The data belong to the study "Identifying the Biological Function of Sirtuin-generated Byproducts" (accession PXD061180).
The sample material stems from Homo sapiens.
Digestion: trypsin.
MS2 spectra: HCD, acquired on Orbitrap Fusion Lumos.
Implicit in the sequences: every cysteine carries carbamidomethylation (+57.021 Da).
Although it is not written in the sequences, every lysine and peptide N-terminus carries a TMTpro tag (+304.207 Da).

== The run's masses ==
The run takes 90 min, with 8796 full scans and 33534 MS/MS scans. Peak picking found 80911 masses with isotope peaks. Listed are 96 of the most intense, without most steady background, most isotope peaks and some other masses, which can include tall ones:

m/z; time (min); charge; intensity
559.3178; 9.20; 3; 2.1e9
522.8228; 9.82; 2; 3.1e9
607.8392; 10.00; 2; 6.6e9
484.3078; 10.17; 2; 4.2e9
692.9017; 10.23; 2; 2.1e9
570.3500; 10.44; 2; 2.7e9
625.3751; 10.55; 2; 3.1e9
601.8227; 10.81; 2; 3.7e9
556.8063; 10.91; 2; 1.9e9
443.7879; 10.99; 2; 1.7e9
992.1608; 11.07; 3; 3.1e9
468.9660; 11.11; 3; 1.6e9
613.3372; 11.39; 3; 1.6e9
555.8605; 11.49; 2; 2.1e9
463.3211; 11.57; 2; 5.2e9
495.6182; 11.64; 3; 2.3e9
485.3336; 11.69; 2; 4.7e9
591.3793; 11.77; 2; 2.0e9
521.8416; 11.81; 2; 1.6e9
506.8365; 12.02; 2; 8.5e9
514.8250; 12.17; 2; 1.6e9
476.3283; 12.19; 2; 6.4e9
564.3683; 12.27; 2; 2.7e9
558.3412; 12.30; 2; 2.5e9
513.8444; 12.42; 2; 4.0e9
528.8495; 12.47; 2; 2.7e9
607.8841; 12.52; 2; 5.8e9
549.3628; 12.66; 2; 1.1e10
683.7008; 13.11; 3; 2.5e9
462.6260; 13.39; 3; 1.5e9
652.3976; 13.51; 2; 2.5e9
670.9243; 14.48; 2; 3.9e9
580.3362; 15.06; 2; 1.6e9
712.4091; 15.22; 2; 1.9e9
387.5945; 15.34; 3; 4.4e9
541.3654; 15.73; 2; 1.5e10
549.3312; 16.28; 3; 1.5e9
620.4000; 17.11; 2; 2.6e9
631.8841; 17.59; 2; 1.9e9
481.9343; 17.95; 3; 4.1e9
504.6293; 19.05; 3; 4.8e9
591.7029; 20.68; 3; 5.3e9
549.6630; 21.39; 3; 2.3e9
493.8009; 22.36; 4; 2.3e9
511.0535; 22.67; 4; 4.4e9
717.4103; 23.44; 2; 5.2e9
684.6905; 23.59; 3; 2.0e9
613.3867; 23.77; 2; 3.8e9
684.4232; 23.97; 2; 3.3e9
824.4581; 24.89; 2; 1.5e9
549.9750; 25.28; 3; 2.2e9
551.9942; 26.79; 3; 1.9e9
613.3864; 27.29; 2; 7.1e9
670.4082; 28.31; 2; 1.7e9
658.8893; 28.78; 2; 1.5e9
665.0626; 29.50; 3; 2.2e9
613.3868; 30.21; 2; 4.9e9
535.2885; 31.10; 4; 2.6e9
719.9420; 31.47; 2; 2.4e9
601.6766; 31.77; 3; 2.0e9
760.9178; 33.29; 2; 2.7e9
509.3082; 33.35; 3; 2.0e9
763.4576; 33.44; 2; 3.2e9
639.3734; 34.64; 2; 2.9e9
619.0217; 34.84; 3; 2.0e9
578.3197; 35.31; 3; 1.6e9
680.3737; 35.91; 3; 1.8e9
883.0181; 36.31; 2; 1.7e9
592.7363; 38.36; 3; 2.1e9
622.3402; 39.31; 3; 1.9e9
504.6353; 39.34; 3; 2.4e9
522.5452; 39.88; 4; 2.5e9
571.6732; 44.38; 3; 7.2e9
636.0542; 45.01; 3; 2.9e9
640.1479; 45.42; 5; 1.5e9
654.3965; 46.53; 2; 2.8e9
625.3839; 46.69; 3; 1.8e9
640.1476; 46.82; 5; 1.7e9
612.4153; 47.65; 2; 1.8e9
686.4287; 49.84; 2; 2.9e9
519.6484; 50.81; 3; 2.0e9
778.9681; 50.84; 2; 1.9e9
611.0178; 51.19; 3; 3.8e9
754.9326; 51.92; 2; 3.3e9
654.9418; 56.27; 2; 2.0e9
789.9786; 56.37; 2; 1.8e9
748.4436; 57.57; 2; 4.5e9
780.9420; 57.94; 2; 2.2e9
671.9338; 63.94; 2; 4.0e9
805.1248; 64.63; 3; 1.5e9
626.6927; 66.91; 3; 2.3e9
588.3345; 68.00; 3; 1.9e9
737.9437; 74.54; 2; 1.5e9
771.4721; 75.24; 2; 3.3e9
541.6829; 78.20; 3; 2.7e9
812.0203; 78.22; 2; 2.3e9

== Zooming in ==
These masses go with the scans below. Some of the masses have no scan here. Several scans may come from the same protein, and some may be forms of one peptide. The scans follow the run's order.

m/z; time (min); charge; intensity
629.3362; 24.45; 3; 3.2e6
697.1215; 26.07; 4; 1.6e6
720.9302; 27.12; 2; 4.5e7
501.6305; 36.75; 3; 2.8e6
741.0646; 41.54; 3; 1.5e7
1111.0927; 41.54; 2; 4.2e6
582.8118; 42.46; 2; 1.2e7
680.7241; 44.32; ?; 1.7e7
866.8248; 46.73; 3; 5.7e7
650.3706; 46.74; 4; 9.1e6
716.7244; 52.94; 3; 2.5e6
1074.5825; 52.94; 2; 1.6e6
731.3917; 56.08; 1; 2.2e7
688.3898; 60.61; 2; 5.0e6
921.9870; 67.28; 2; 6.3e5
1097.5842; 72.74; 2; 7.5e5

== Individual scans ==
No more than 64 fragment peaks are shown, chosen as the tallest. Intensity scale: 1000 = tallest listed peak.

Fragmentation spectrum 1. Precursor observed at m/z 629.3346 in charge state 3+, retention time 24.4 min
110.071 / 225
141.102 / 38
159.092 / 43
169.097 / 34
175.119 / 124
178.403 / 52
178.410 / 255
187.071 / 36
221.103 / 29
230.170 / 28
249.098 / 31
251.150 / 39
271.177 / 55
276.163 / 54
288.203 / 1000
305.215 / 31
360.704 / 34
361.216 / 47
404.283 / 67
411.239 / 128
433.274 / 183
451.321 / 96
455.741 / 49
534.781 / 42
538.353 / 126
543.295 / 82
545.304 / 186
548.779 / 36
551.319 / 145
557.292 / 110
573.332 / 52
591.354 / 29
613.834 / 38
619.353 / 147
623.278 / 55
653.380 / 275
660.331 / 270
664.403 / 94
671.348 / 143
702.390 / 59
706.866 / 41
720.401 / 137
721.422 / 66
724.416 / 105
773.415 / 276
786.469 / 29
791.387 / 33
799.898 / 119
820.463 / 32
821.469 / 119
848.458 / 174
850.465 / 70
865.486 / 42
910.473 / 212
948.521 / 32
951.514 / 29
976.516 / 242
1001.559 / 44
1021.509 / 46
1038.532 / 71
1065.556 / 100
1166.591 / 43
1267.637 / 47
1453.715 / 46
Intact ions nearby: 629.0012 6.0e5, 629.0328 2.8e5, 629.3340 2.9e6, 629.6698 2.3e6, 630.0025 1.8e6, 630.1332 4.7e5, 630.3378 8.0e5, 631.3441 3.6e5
Annotated peaks: y1+ at 175.119, y2+ at 288.203, y5+ at 545.304, y6+ at 660.331, y7+ at 773.415, y8+ at 910.473, y8++ at 455.741, y9+ at 1038.532, y10+ at 1166.591, y11+ at 1267.637, y12+ at 1453.715, b1+ at 433.274, b2+ at 619.353, b3+ at 720.401, b4+ at 848.458, b5+ at 976.516, b6++ at 557.292, b7++ at 613.834, b8++ at 671.348, b9++ at 706.866, b11++ at 799.898, y2-NH3+ at 271.177, y9-NH3+ at 1021.509, b3-H2O+ at 702.390, b6-NH3++ at 548.779, b11-NH3++ at 791.387, a2+ at 591.354, a4+ at 820.463, a5+ at 948.521, internal DA at 187.071, internal HL at 251.150, Imm-H at 110.071, Imm-W at 159.092, whole tag at 305.215
Best candidate: QWTQQHLDAADLR
Estimated confidence: 99%

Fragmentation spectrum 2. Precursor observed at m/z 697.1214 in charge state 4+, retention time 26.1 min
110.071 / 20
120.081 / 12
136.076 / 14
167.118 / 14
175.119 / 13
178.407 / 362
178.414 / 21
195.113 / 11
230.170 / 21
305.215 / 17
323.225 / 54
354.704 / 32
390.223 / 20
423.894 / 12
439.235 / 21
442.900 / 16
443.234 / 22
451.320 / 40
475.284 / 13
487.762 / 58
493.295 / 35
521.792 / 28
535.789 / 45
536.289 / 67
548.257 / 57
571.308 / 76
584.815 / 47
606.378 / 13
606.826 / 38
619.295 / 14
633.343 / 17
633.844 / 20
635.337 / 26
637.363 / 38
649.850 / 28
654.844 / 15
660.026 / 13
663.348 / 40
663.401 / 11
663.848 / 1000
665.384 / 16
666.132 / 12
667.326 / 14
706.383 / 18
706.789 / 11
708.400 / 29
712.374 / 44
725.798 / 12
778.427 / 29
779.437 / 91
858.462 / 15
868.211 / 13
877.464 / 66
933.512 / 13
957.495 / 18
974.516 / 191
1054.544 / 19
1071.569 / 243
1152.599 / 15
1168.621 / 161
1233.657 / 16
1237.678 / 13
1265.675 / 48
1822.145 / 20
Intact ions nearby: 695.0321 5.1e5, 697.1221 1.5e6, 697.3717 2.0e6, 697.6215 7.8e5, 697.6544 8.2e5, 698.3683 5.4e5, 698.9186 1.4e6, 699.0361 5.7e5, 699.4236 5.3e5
Annotated peaks: y1+ at 175.119, y6+ at 667.326, y8+ at 877.464, y8++ at 439.235, y9+ at 974.516, y9++ at 487.762, y10+ at 1071.569, y10++ at 536.289, y11+ at 1168.621, y11++ at 584.815, y12+ at 1265.675, y12++ at 633.343, b4+ at 637.363, b5+ at 708.400, b6+ at 779.437, b8+ at 933.512, b9++ at 535.789, b10++ at 571.308, b11++ at 606.826, b12++ at 635.337, b13++ at 663.848, b14++ at 712.374, y9-NH3+ at 957.495, y10-NH3+ at 1054.544, b13-H2O++ at 654.844, internal PP-CO at 167.118, internal PP at 195.113, Imm-H at 110.071, Imm-F at 120.081, whole tag at 305.215, y12++ M+1 at 633.844
Best candidate: AGGFAAPGHAAGGPPPPPPPLGPHSNR
Estimated confidence: 99%

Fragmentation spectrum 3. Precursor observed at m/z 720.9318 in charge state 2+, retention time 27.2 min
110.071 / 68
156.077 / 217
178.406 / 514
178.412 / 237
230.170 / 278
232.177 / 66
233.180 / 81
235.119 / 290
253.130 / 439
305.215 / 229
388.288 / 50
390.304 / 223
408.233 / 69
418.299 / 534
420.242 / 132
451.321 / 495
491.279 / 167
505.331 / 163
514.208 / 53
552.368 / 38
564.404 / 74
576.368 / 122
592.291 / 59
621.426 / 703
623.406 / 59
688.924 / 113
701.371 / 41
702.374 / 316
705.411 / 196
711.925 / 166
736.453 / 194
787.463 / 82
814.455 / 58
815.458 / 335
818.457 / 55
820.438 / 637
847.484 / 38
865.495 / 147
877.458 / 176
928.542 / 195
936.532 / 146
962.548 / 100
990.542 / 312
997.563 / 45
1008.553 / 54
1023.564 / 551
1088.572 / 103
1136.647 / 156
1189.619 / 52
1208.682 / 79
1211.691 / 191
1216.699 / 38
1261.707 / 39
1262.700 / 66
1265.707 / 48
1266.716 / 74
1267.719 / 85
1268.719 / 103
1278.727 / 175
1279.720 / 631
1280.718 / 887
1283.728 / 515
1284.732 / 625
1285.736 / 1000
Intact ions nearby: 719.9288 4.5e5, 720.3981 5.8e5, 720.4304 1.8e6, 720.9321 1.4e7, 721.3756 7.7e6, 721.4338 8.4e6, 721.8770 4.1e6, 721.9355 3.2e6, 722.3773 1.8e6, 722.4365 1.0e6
Annotated peaks: y1+ at 451.321, y2+ at 564.404, y3+ at 621.426, y4+ at 736.453, y5+ at 865.495, y6+ at 936.532, y7+ at 1023.564, b1+ at 418.299, b2+ at 505.331, b3+ at 576.368, b4+ at 705.411, b5+ at 820.438, b6+ at 877.458, b7+ at 990.542, y5-H2O+ at 847.484, a1+ at 390.304, a7+ at 962.548, precursor-H2O++ at 711.925, whole tag at 305.215
Best candidate: ISAEDGLK
Estimated confidence: 99%

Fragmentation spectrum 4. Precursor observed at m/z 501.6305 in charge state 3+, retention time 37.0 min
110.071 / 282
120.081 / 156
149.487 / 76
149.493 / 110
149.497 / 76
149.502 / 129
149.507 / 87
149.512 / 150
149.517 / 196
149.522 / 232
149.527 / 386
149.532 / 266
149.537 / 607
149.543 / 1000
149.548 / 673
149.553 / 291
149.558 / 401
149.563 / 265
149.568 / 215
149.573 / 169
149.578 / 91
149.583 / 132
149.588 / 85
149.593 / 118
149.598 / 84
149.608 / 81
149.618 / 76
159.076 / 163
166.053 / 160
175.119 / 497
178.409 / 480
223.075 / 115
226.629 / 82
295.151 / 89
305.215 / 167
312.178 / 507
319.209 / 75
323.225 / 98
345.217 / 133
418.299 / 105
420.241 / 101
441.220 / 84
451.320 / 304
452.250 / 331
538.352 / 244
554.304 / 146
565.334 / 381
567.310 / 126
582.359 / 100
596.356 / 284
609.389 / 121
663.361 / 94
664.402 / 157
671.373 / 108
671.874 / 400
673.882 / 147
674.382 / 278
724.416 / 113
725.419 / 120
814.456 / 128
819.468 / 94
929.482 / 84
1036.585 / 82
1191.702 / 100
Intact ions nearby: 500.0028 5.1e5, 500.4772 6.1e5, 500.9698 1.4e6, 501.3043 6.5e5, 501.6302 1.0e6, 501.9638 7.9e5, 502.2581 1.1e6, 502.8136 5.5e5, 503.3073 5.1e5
Annotated peaks: y1+ at 175.119, y2+ at 312.178, y3+ at 441.220, y4+ at 554.304, y6+ at 814.456, y7+ at 929.482, b1+ at 418.299, b3++ at 345.217, b7+ at 1191.702, b7++ at 596.356, y2-NH3+ at 295.151, b4-NH3+ at 819.468, Imm-H at 110.071, Imm-F at 120.081, whole tag at 305.215
Best candidate: LRDFLLEHR
Estimated confidence: 99%

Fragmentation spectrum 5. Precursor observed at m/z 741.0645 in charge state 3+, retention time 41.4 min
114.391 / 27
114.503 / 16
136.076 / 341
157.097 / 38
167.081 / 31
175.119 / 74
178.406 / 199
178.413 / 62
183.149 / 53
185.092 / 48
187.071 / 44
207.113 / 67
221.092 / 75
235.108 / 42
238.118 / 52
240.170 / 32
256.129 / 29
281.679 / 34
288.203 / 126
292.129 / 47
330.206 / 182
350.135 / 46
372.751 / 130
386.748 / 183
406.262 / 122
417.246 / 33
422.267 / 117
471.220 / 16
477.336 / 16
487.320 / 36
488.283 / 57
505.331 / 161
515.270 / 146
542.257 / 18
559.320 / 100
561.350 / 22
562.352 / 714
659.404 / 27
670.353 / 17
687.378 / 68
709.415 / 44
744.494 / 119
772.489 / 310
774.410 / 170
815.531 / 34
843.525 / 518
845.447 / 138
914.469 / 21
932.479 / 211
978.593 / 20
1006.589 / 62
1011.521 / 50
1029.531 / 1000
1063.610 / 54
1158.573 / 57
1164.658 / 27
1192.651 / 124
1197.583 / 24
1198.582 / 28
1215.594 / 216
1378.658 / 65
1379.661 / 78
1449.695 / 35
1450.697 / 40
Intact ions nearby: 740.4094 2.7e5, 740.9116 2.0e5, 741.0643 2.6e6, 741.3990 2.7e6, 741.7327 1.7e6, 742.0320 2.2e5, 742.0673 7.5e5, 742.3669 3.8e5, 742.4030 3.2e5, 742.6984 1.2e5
Annotated peaks: y1+ at 175.119, y2+ at 288.203, y3+ at 417.246, y4+ at 488.283, y5+ at 559.320, y6+ at 687.378, y7+ at 774.410, y8+ at 845.447, y9+ at 932.479, y10+ at 1029.531, y10++ at 515.270, y11+ at 1158.573, y12+ at 1215.594, y13+ at 1378.658, y14+ at 1449.695, b1+ at 406.262, b2+ at 505.331, b3+ at 562.352, b4+ at 659.404, b5+ at 772.489, b6+ at 843.525, b7+ at 1006.589, b8+ at 1063.610, b9+ at 1192.651, y6-NH3+ at 670.353, y9-H2O+ at 914.469, y10-H2O+ at 1011.521, y12-H2O+ at 1197.583, b2-H2O+ at 487.320, a2+ at 477.336, a5+ at 744.494, a6+ at 815.531, a7+ at 978.593, a9+ at 1164.658, internal VG at 157.097, internal PS-H2O at 167.081, internal PS at 185.092, internal GE at 187.071, internal AY-CO at 207.113, internal YG at 221.092, internal AY at 235.108, internal PSA-H2O at 238.118, internal PSA at 256.129, internal AYG at 292.129, internal YGE at 350.135, internal PSASQ at 471.220, internal PSASQA at 542.257, Imm-Y at 136.076, y12-H2O+ M+1 at 1198.582, y13+ M+1 at 1379.661, y14+ M+1 at 1450.697
Best candidate: TVGPIAYGEPSASQAAELR
Estimated confidence: 99%

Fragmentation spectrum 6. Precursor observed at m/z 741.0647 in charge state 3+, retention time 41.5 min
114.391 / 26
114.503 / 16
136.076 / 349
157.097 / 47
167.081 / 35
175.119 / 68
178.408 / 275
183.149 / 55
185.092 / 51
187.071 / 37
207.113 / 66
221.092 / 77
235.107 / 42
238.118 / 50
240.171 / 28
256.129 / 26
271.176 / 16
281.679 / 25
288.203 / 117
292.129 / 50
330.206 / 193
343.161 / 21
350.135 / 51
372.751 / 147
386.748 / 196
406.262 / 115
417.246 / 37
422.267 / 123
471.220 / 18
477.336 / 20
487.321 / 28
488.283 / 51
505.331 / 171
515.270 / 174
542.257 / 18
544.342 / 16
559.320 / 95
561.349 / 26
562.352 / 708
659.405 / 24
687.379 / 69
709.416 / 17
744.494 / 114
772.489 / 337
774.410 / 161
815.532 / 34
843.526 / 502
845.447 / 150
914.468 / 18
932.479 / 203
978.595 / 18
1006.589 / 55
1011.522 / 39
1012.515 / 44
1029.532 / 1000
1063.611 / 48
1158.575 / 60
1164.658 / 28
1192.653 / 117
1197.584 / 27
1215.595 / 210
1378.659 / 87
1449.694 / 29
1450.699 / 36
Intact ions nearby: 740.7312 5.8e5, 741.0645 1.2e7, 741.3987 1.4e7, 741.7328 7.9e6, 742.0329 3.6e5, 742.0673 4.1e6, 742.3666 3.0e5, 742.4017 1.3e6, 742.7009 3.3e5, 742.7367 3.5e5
The same precursor as scan 5 and at about the same time. Shared peaks include scan 5's y8+, y9+, y10+, y10++, y11+, y12+, y13+ and y14+.
Annotated peaks: y1+ at 175.119, y2+ at 288.203, y3+ at 417.246, y4+ at 488.283, y5+ at 559.320, y6+ at 687.379, y7+ at 774.410, y8+ at 845.447, y9+ at 932.479, y10+ at 1029.532, y10++ at 515.270, y11+ at 1158.575, y12+ at 1215.595, y13+ at 1378.659, y14+ at 1449.694, b1+ at 406.262, b2+ at 505.331, b3+ at 562.352, b4+ at 659.405, b5+ at 772.489, b6+ at 843.526, b7+ at 1006.589, b8+ at 1063.611, b9+ at 1192.653, y2-NH3+ at 271.176, y9-H2O+ at 914.468, y10-H2O+ at 1011.522, y10-NH3+ at 1012.515, y12-H2O+ at 1197.584, b2-H2O+ at 487.321, b3-H2O+ at 544.342, a2+ at 477.336, a5+ at 744.494, a6+ at 815.532, a7+ at 978.595, a9+ at 1164.658, internal VG at 157.097, internal PS-H2O at 167.081, internal PS at 185.092, internal GE at 187.071, internal AY-CO at 207.113, internal YG at 221.092, internal AY at 235.107, internal PSA-H2O at 238.118, internal PSA at 256.129, internal AYG at 292.129, internal PSAS at 343.161, internal YGE at 350.135, internal PSASQ at 471.220, internal PSASQA at 542.257, Imm-Y at 136.076, y14+ M+1 at 1450.699
Best candidate: TVGPIAYGEPSASQAAELR
Estimated confidence: 99%

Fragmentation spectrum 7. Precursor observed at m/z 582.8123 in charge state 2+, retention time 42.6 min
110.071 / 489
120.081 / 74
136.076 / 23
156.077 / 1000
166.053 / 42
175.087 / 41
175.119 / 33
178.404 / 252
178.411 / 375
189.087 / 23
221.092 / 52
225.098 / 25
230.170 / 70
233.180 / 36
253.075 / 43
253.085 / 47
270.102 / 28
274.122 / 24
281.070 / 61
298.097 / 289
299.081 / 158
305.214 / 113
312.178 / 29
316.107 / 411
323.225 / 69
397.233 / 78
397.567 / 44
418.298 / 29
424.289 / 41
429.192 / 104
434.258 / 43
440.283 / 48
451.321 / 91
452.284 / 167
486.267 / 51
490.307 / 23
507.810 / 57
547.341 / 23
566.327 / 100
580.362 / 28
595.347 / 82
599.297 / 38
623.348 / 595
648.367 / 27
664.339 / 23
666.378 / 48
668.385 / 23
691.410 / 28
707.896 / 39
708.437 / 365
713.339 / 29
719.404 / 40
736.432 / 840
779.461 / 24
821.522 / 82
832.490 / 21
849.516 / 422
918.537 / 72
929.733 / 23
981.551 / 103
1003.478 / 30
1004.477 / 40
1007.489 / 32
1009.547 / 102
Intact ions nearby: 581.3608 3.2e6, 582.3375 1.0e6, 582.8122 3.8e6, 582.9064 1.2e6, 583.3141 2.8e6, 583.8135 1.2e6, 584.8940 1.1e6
Annotated peaks: y1+ at 156.077, y2+ at 316.107, y3+ at 429.192, y5+ at 599.297, y6+ at 713.339, b1+ at 452.284, b2+ at 566.327, b3+ at 623.348, b4+ at 736.432, b5+ at 849.516, b6+ at 1009.547, y2-H2O+ at 298.097, b4-NH3+ at 719.404, b5-NH3+ at 832.490, a1+ at 424.289, a3+ at 595.347, a4+ at 708.437, a5+ at 821.522, a6+ at 981.551, internal LC at 274.122, Imm-H at 110.071, Imm-F at 120.081, whole tag at 305.214
Best candidate: FNGLLCH
Estimated confidence: 99%

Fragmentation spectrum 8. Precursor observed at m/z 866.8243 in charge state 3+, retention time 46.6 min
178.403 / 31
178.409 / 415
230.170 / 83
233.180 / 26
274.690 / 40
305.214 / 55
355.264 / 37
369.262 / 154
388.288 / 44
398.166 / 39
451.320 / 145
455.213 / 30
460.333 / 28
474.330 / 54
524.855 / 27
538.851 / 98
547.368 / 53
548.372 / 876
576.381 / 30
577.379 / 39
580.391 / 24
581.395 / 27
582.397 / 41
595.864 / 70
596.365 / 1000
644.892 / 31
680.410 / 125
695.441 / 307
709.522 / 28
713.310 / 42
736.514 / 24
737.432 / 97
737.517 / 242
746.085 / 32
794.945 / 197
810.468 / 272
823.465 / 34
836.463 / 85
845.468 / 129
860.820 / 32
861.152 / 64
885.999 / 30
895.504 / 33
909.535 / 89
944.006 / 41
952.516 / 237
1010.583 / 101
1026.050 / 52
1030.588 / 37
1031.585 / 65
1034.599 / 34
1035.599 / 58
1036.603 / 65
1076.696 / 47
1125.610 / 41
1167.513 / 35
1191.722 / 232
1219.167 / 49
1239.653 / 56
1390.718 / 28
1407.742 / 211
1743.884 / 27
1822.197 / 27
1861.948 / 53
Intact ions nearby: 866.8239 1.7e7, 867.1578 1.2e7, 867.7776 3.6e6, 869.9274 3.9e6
Annotated peaks: y1+ at 451.320, y2+ at 548.372, y2++ at 274.690, y3+ at 695.441, y4+ at 810.468, y5+ at 909.535, y6+ at 1010.583, y7+ at 1125.610, y8+ at 1239.653, y10+ at 1407.742, y14+ at 1861.948, b1+ at 737.517, b1++ at 369.262, b3++ at 474.330, b4+ at 1076.696, b4++ at 538.851, b5+ at 1191.722, b5++ at 596.365, b6++ at 644.892, b7++ at 680.410, b8++ at 737.432, b9++ at 794.945, b10++ at 845.468, b12++ at 952.516, b13++ at 1026.050, y10-NH3+ at 1390.718, b10-H2O++ at 836.463, b11-H2O++ at 885.999, b12-NH3++ at 944.006, a1+ at 709.522, precursor-H2O+++ at 860.820, precursor-NH3+++ at 861.152, internal DPAN at 398.166, internal PIED at 455.213, whole tag at 305.214
Best candidate: KPIEDPANDTVDFPK
Estimated confidence: 99%

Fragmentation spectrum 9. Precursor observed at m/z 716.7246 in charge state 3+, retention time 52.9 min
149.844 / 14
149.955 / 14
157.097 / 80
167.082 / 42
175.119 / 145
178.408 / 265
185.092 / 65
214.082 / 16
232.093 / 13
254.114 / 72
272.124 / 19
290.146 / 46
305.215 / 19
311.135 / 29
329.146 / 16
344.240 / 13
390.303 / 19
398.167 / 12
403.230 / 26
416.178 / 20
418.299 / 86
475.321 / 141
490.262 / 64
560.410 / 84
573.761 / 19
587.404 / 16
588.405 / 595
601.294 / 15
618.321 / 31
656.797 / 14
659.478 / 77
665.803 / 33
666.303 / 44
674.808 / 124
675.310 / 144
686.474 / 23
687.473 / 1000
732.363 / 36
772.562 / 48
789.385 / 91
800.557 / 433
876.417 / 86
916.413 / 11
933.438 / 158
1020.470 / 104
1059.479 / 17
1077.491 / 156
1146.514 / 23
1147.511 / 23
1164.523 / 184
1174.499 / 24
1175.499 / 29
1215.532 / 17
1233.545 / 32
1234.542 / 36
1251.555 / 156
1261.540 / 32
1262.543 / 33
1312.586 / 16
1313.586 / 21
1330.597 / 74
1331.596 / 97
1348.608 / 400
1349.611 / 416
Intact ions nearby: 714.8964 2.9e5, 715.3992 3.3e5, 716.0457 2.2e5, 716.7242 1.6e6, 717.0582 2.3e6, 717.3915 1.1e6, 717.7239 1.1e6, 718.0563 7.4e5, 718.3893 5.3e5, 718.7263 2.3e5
Annotated peaks: y1+ at 175.119, y2+ at 290.146, y3+ at 403.230, y4+ at 490.262, y5+ at 618.321, y6+ at 732.363, y7+ at 789.385, y8+ at 876.417, y9+ at 933.438, y10+ at 1020.470, y11+ at 1077.491, y12+ at 1164.523, y13+ at 1251.555, y14+ at 1348.608, y14++ at 674.808, b1+ at 418.299, b2+ at 475.321, b3+ at 588.405, b4+ at 687.473, b5+ at 800.557, y5-NH3+ at 601.294, y9-NH3+ at 916.413, y11-H2O+ at 1059.479, y12-H2O+ at 1146.514, y12-H2O++ at 573.761, y13-H2O+ at 1233.545, y14-H2O+ at 1330.597, y14-H2O++ at 665.803, a1+ at 390.303, a3+ at 560.410, a4+ at 659.478, a5+ at 772.562, internal PS-CO at 157.097, internal PS-H2O at 167.082, internal PS at 185.092, internal SSG-H2O at 214.082, internal SSG at 232.093, internal PSS-H2O at 254.114, internal PSS at 272.124, internal PSSG at 329.146, internal PSSGS at 416.178, whole tag at 305.215, y14-H2O++ M+1 at 666.303, y14++ M+1 at 675.310, y12-H2O+ M+1 at 1147.511, y13-H2O+ M+1 at 1234.542, y14-H2O+ M+1 at 1331.596, y14+ M+1 at 1349.611
Best candidate: LGLVIPSSGSGSGNQSIDR
Estimated confidence: 99%

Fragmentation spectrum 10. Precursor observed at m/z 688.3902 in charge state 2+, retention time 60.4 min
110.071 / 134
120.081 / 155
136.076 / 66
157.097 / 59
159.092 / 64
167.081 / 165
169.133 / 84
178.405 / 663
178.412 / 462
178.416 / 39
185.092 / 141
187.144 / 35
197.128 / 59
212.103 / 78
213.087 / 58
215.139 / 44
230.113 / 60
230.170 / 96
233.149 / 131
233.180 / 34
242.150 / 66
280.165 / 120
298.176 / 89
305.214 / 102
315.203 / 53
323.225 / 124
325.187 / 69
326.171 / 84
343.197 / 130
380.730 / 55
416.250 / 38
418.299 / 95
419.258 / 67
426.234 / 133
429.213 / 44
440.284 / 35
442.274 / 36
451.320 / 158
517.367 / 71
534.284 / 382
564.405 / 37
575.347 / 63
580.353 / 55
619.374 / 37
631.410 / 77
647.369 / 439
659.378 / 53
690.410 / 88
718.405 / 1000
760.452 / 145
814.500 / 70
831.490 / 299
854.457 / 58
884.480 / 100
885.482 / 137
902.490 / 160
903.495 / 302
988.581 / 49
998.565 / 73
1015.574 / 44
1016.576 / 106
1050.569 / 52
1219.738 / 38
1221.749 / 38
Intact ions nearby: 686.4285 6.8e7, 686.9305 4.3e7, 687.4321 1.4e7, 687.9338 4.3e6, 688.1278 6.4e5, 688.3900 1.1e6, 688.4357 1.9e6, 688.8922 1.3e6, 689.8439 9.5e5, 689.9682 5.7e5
Annotated peaks: y2+ at 233.149, b1+ at 419.258, b2+ at 534.284, b3+ at 647.369, b4+ at 718.405, b6+ at 902.490, b7+ at 1015.574, y2-H2O+ at 215.139, y3-H2O+ at 343.197, b6-H2O+ at 884.480, a3+ at 619.374, a4+ at 690.410, internal PSL-H2O at 280.165, internal PSL at 298.176, internal PSLQ at 426.234, whole tag at 305.214
Best candidate: NDLAPSLQTL
Estimated confidence: 90%

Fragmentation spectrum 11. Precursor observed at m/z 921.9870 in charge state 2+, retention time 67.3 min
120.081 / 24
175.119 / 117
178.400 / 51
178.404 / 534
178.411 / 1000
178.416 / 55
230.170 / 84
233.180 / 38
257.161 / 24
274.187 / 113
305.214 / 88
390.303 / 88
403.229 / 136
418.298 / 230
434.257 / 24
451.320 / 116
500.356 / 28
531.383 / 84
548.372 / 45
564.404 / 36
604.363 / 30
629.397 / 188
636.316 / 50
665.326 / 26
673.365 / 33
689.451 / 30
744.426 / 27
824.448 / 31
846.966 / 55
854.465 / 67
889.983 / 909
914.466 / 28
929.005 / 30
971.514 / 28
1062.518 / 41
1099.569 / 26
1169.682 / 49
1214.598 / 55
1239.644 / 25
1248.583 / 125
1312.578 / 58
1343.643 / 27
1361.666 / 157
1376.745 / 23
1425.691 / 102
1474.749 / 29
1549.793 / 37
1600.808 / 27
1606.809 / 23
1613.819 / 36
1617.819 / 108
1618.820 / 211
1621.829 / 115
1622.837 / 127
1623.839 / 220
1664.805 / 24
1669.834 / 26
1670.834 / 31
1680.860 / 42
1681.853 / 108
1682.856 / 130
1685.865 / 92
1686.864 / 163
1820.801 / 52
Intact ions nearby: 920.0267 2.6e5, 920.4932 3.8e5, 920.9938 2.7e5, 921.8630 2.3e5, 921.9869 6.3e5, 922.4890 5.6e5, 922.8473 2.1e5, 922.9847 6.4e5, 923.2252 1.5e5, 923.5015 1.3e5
Annotated peaks: y1+ at 175.119, y2+ at 274.187, y3+ at 403.229, y5+ at 665.326, y11+ at 1312.578, b1+ at 418.298, b2+ at 531.383, y2-NH3+ at 257.161, y9-CH4SO+ at 1062.518, y11-CH4SO+ at 1248.583, y12-CH4SO+ at 1361.666, b10-CH4SO+ at 1376.745, a1+ at 390.303, precursor-CH4SO++ at 889.983, Imm-F at 120.081, whole tag at 305.214
Best candidate: LIGEM[+15.9949]NSLFDEVR
Estimated confidence: 90%

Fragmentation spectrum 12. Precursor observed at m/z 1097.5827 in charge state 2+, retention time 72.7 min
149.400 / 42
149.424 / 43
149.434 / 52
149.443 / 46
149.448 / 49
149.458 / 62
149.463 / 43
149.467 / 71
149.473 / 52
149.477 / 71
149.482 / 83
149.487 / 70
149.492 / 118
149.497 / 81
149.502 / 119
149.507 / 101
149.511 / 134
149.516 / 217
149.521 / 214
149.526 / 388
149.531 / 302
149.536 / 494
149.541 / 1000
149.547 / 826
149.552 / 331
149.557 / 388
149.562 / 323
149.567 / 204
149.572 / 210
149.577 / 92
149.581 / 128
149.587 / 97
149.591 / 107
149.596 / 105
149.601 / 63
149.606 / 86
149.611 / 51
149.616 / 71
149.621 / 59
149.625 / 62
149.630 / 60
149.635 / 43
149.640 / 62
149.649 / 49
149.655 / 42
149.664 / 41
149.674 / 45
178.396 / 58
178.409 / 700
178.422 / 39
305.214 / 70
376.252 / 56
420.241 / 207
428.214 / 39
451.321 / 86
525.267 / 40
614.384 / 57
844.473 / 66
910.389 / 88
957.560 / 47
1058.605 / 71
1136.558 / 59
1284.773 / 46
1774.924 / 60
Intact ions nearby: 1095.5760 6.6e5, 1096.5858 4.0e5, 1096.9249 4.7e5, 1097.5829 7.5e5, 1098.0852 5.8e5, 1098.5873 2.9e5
Annotated peaks: y1+ at 451.321, y2+ at 614.384, y4+ at 844.473, y5+ at 957.560, y6+ at 1058.605, y8+ at 1284.773, y13+ at 1774.924, b1+ at 420.241, b6+ at 910.389, b8+ at 1136.558, whole tag at 305.214
Best candidate: N[+0.9840]GGTCDLLTLTEYK
Estimated confidence: 85%

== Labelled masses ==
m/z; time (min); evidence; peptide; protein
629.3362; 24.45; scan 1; QWTQQHLDAADLR; NOTCH1
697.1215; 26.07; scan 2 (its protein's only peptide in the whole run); AGGFAAPGHAAGGPPPPPPPLGPHSNR; IRF2BPL (rests on one peptide)
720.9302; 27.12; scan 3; ISAEDGLK; CDK11B (or a close relative)
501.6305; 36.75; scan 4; LRDFLLEHR; STX18
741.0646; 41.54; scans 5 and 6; TVGPIAYGEPSASQAAELR; MACROD1
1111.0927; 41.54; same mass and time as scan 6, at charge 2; TVGPIAYGEPSASQAAELR; MACROD1
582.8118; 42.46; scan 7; FNGLLCH; NOTCH1
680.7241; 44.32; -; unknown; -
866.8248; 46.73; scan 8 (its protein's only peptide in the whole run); KPIEDPANDTVDFPK; CTNND1 (rests on one peptide)
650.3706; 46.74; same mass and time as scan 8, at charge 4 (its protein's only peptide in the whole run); KPIEDPANDTVDFPK; CTNND1 (rests on one peptide)
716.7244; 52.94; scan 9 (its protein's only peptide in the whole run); LGLVIPSSGSGSGNQSIDR; ZBTB21 (rests on one peptide)
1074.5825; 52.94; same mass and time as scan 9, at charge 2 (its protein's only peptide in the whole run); LGLVIPSSGSGSGNQSIDR; ZBTB21 (rests on one peptide)
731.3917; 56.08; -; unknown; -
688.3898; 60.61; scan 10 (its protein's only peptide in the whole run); NDLAPSLQTL; ACOT11 (rests on one peptide)
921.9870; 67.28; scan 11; LIGEM[+15.9949]NSLFDEVR; STX18
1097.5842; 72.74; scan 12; N[+0.9840]GGTCDLLTLTEYK; NOTCH1

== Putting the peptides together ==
- Scans 1, 7 and 12: 3 peptides of Neurogenic locus notch homolog protein 1 (NOTCH1, P46531). These scans cover residues 113-126, 1420-1426 and 1842-1854 of its 2555 residues.
- Scans 4 and 11: 2 peptides of Syntaxin-18 (STX18, Q9P2W9). These scans cover residues 63-71 and 242-254 of its 335 residues.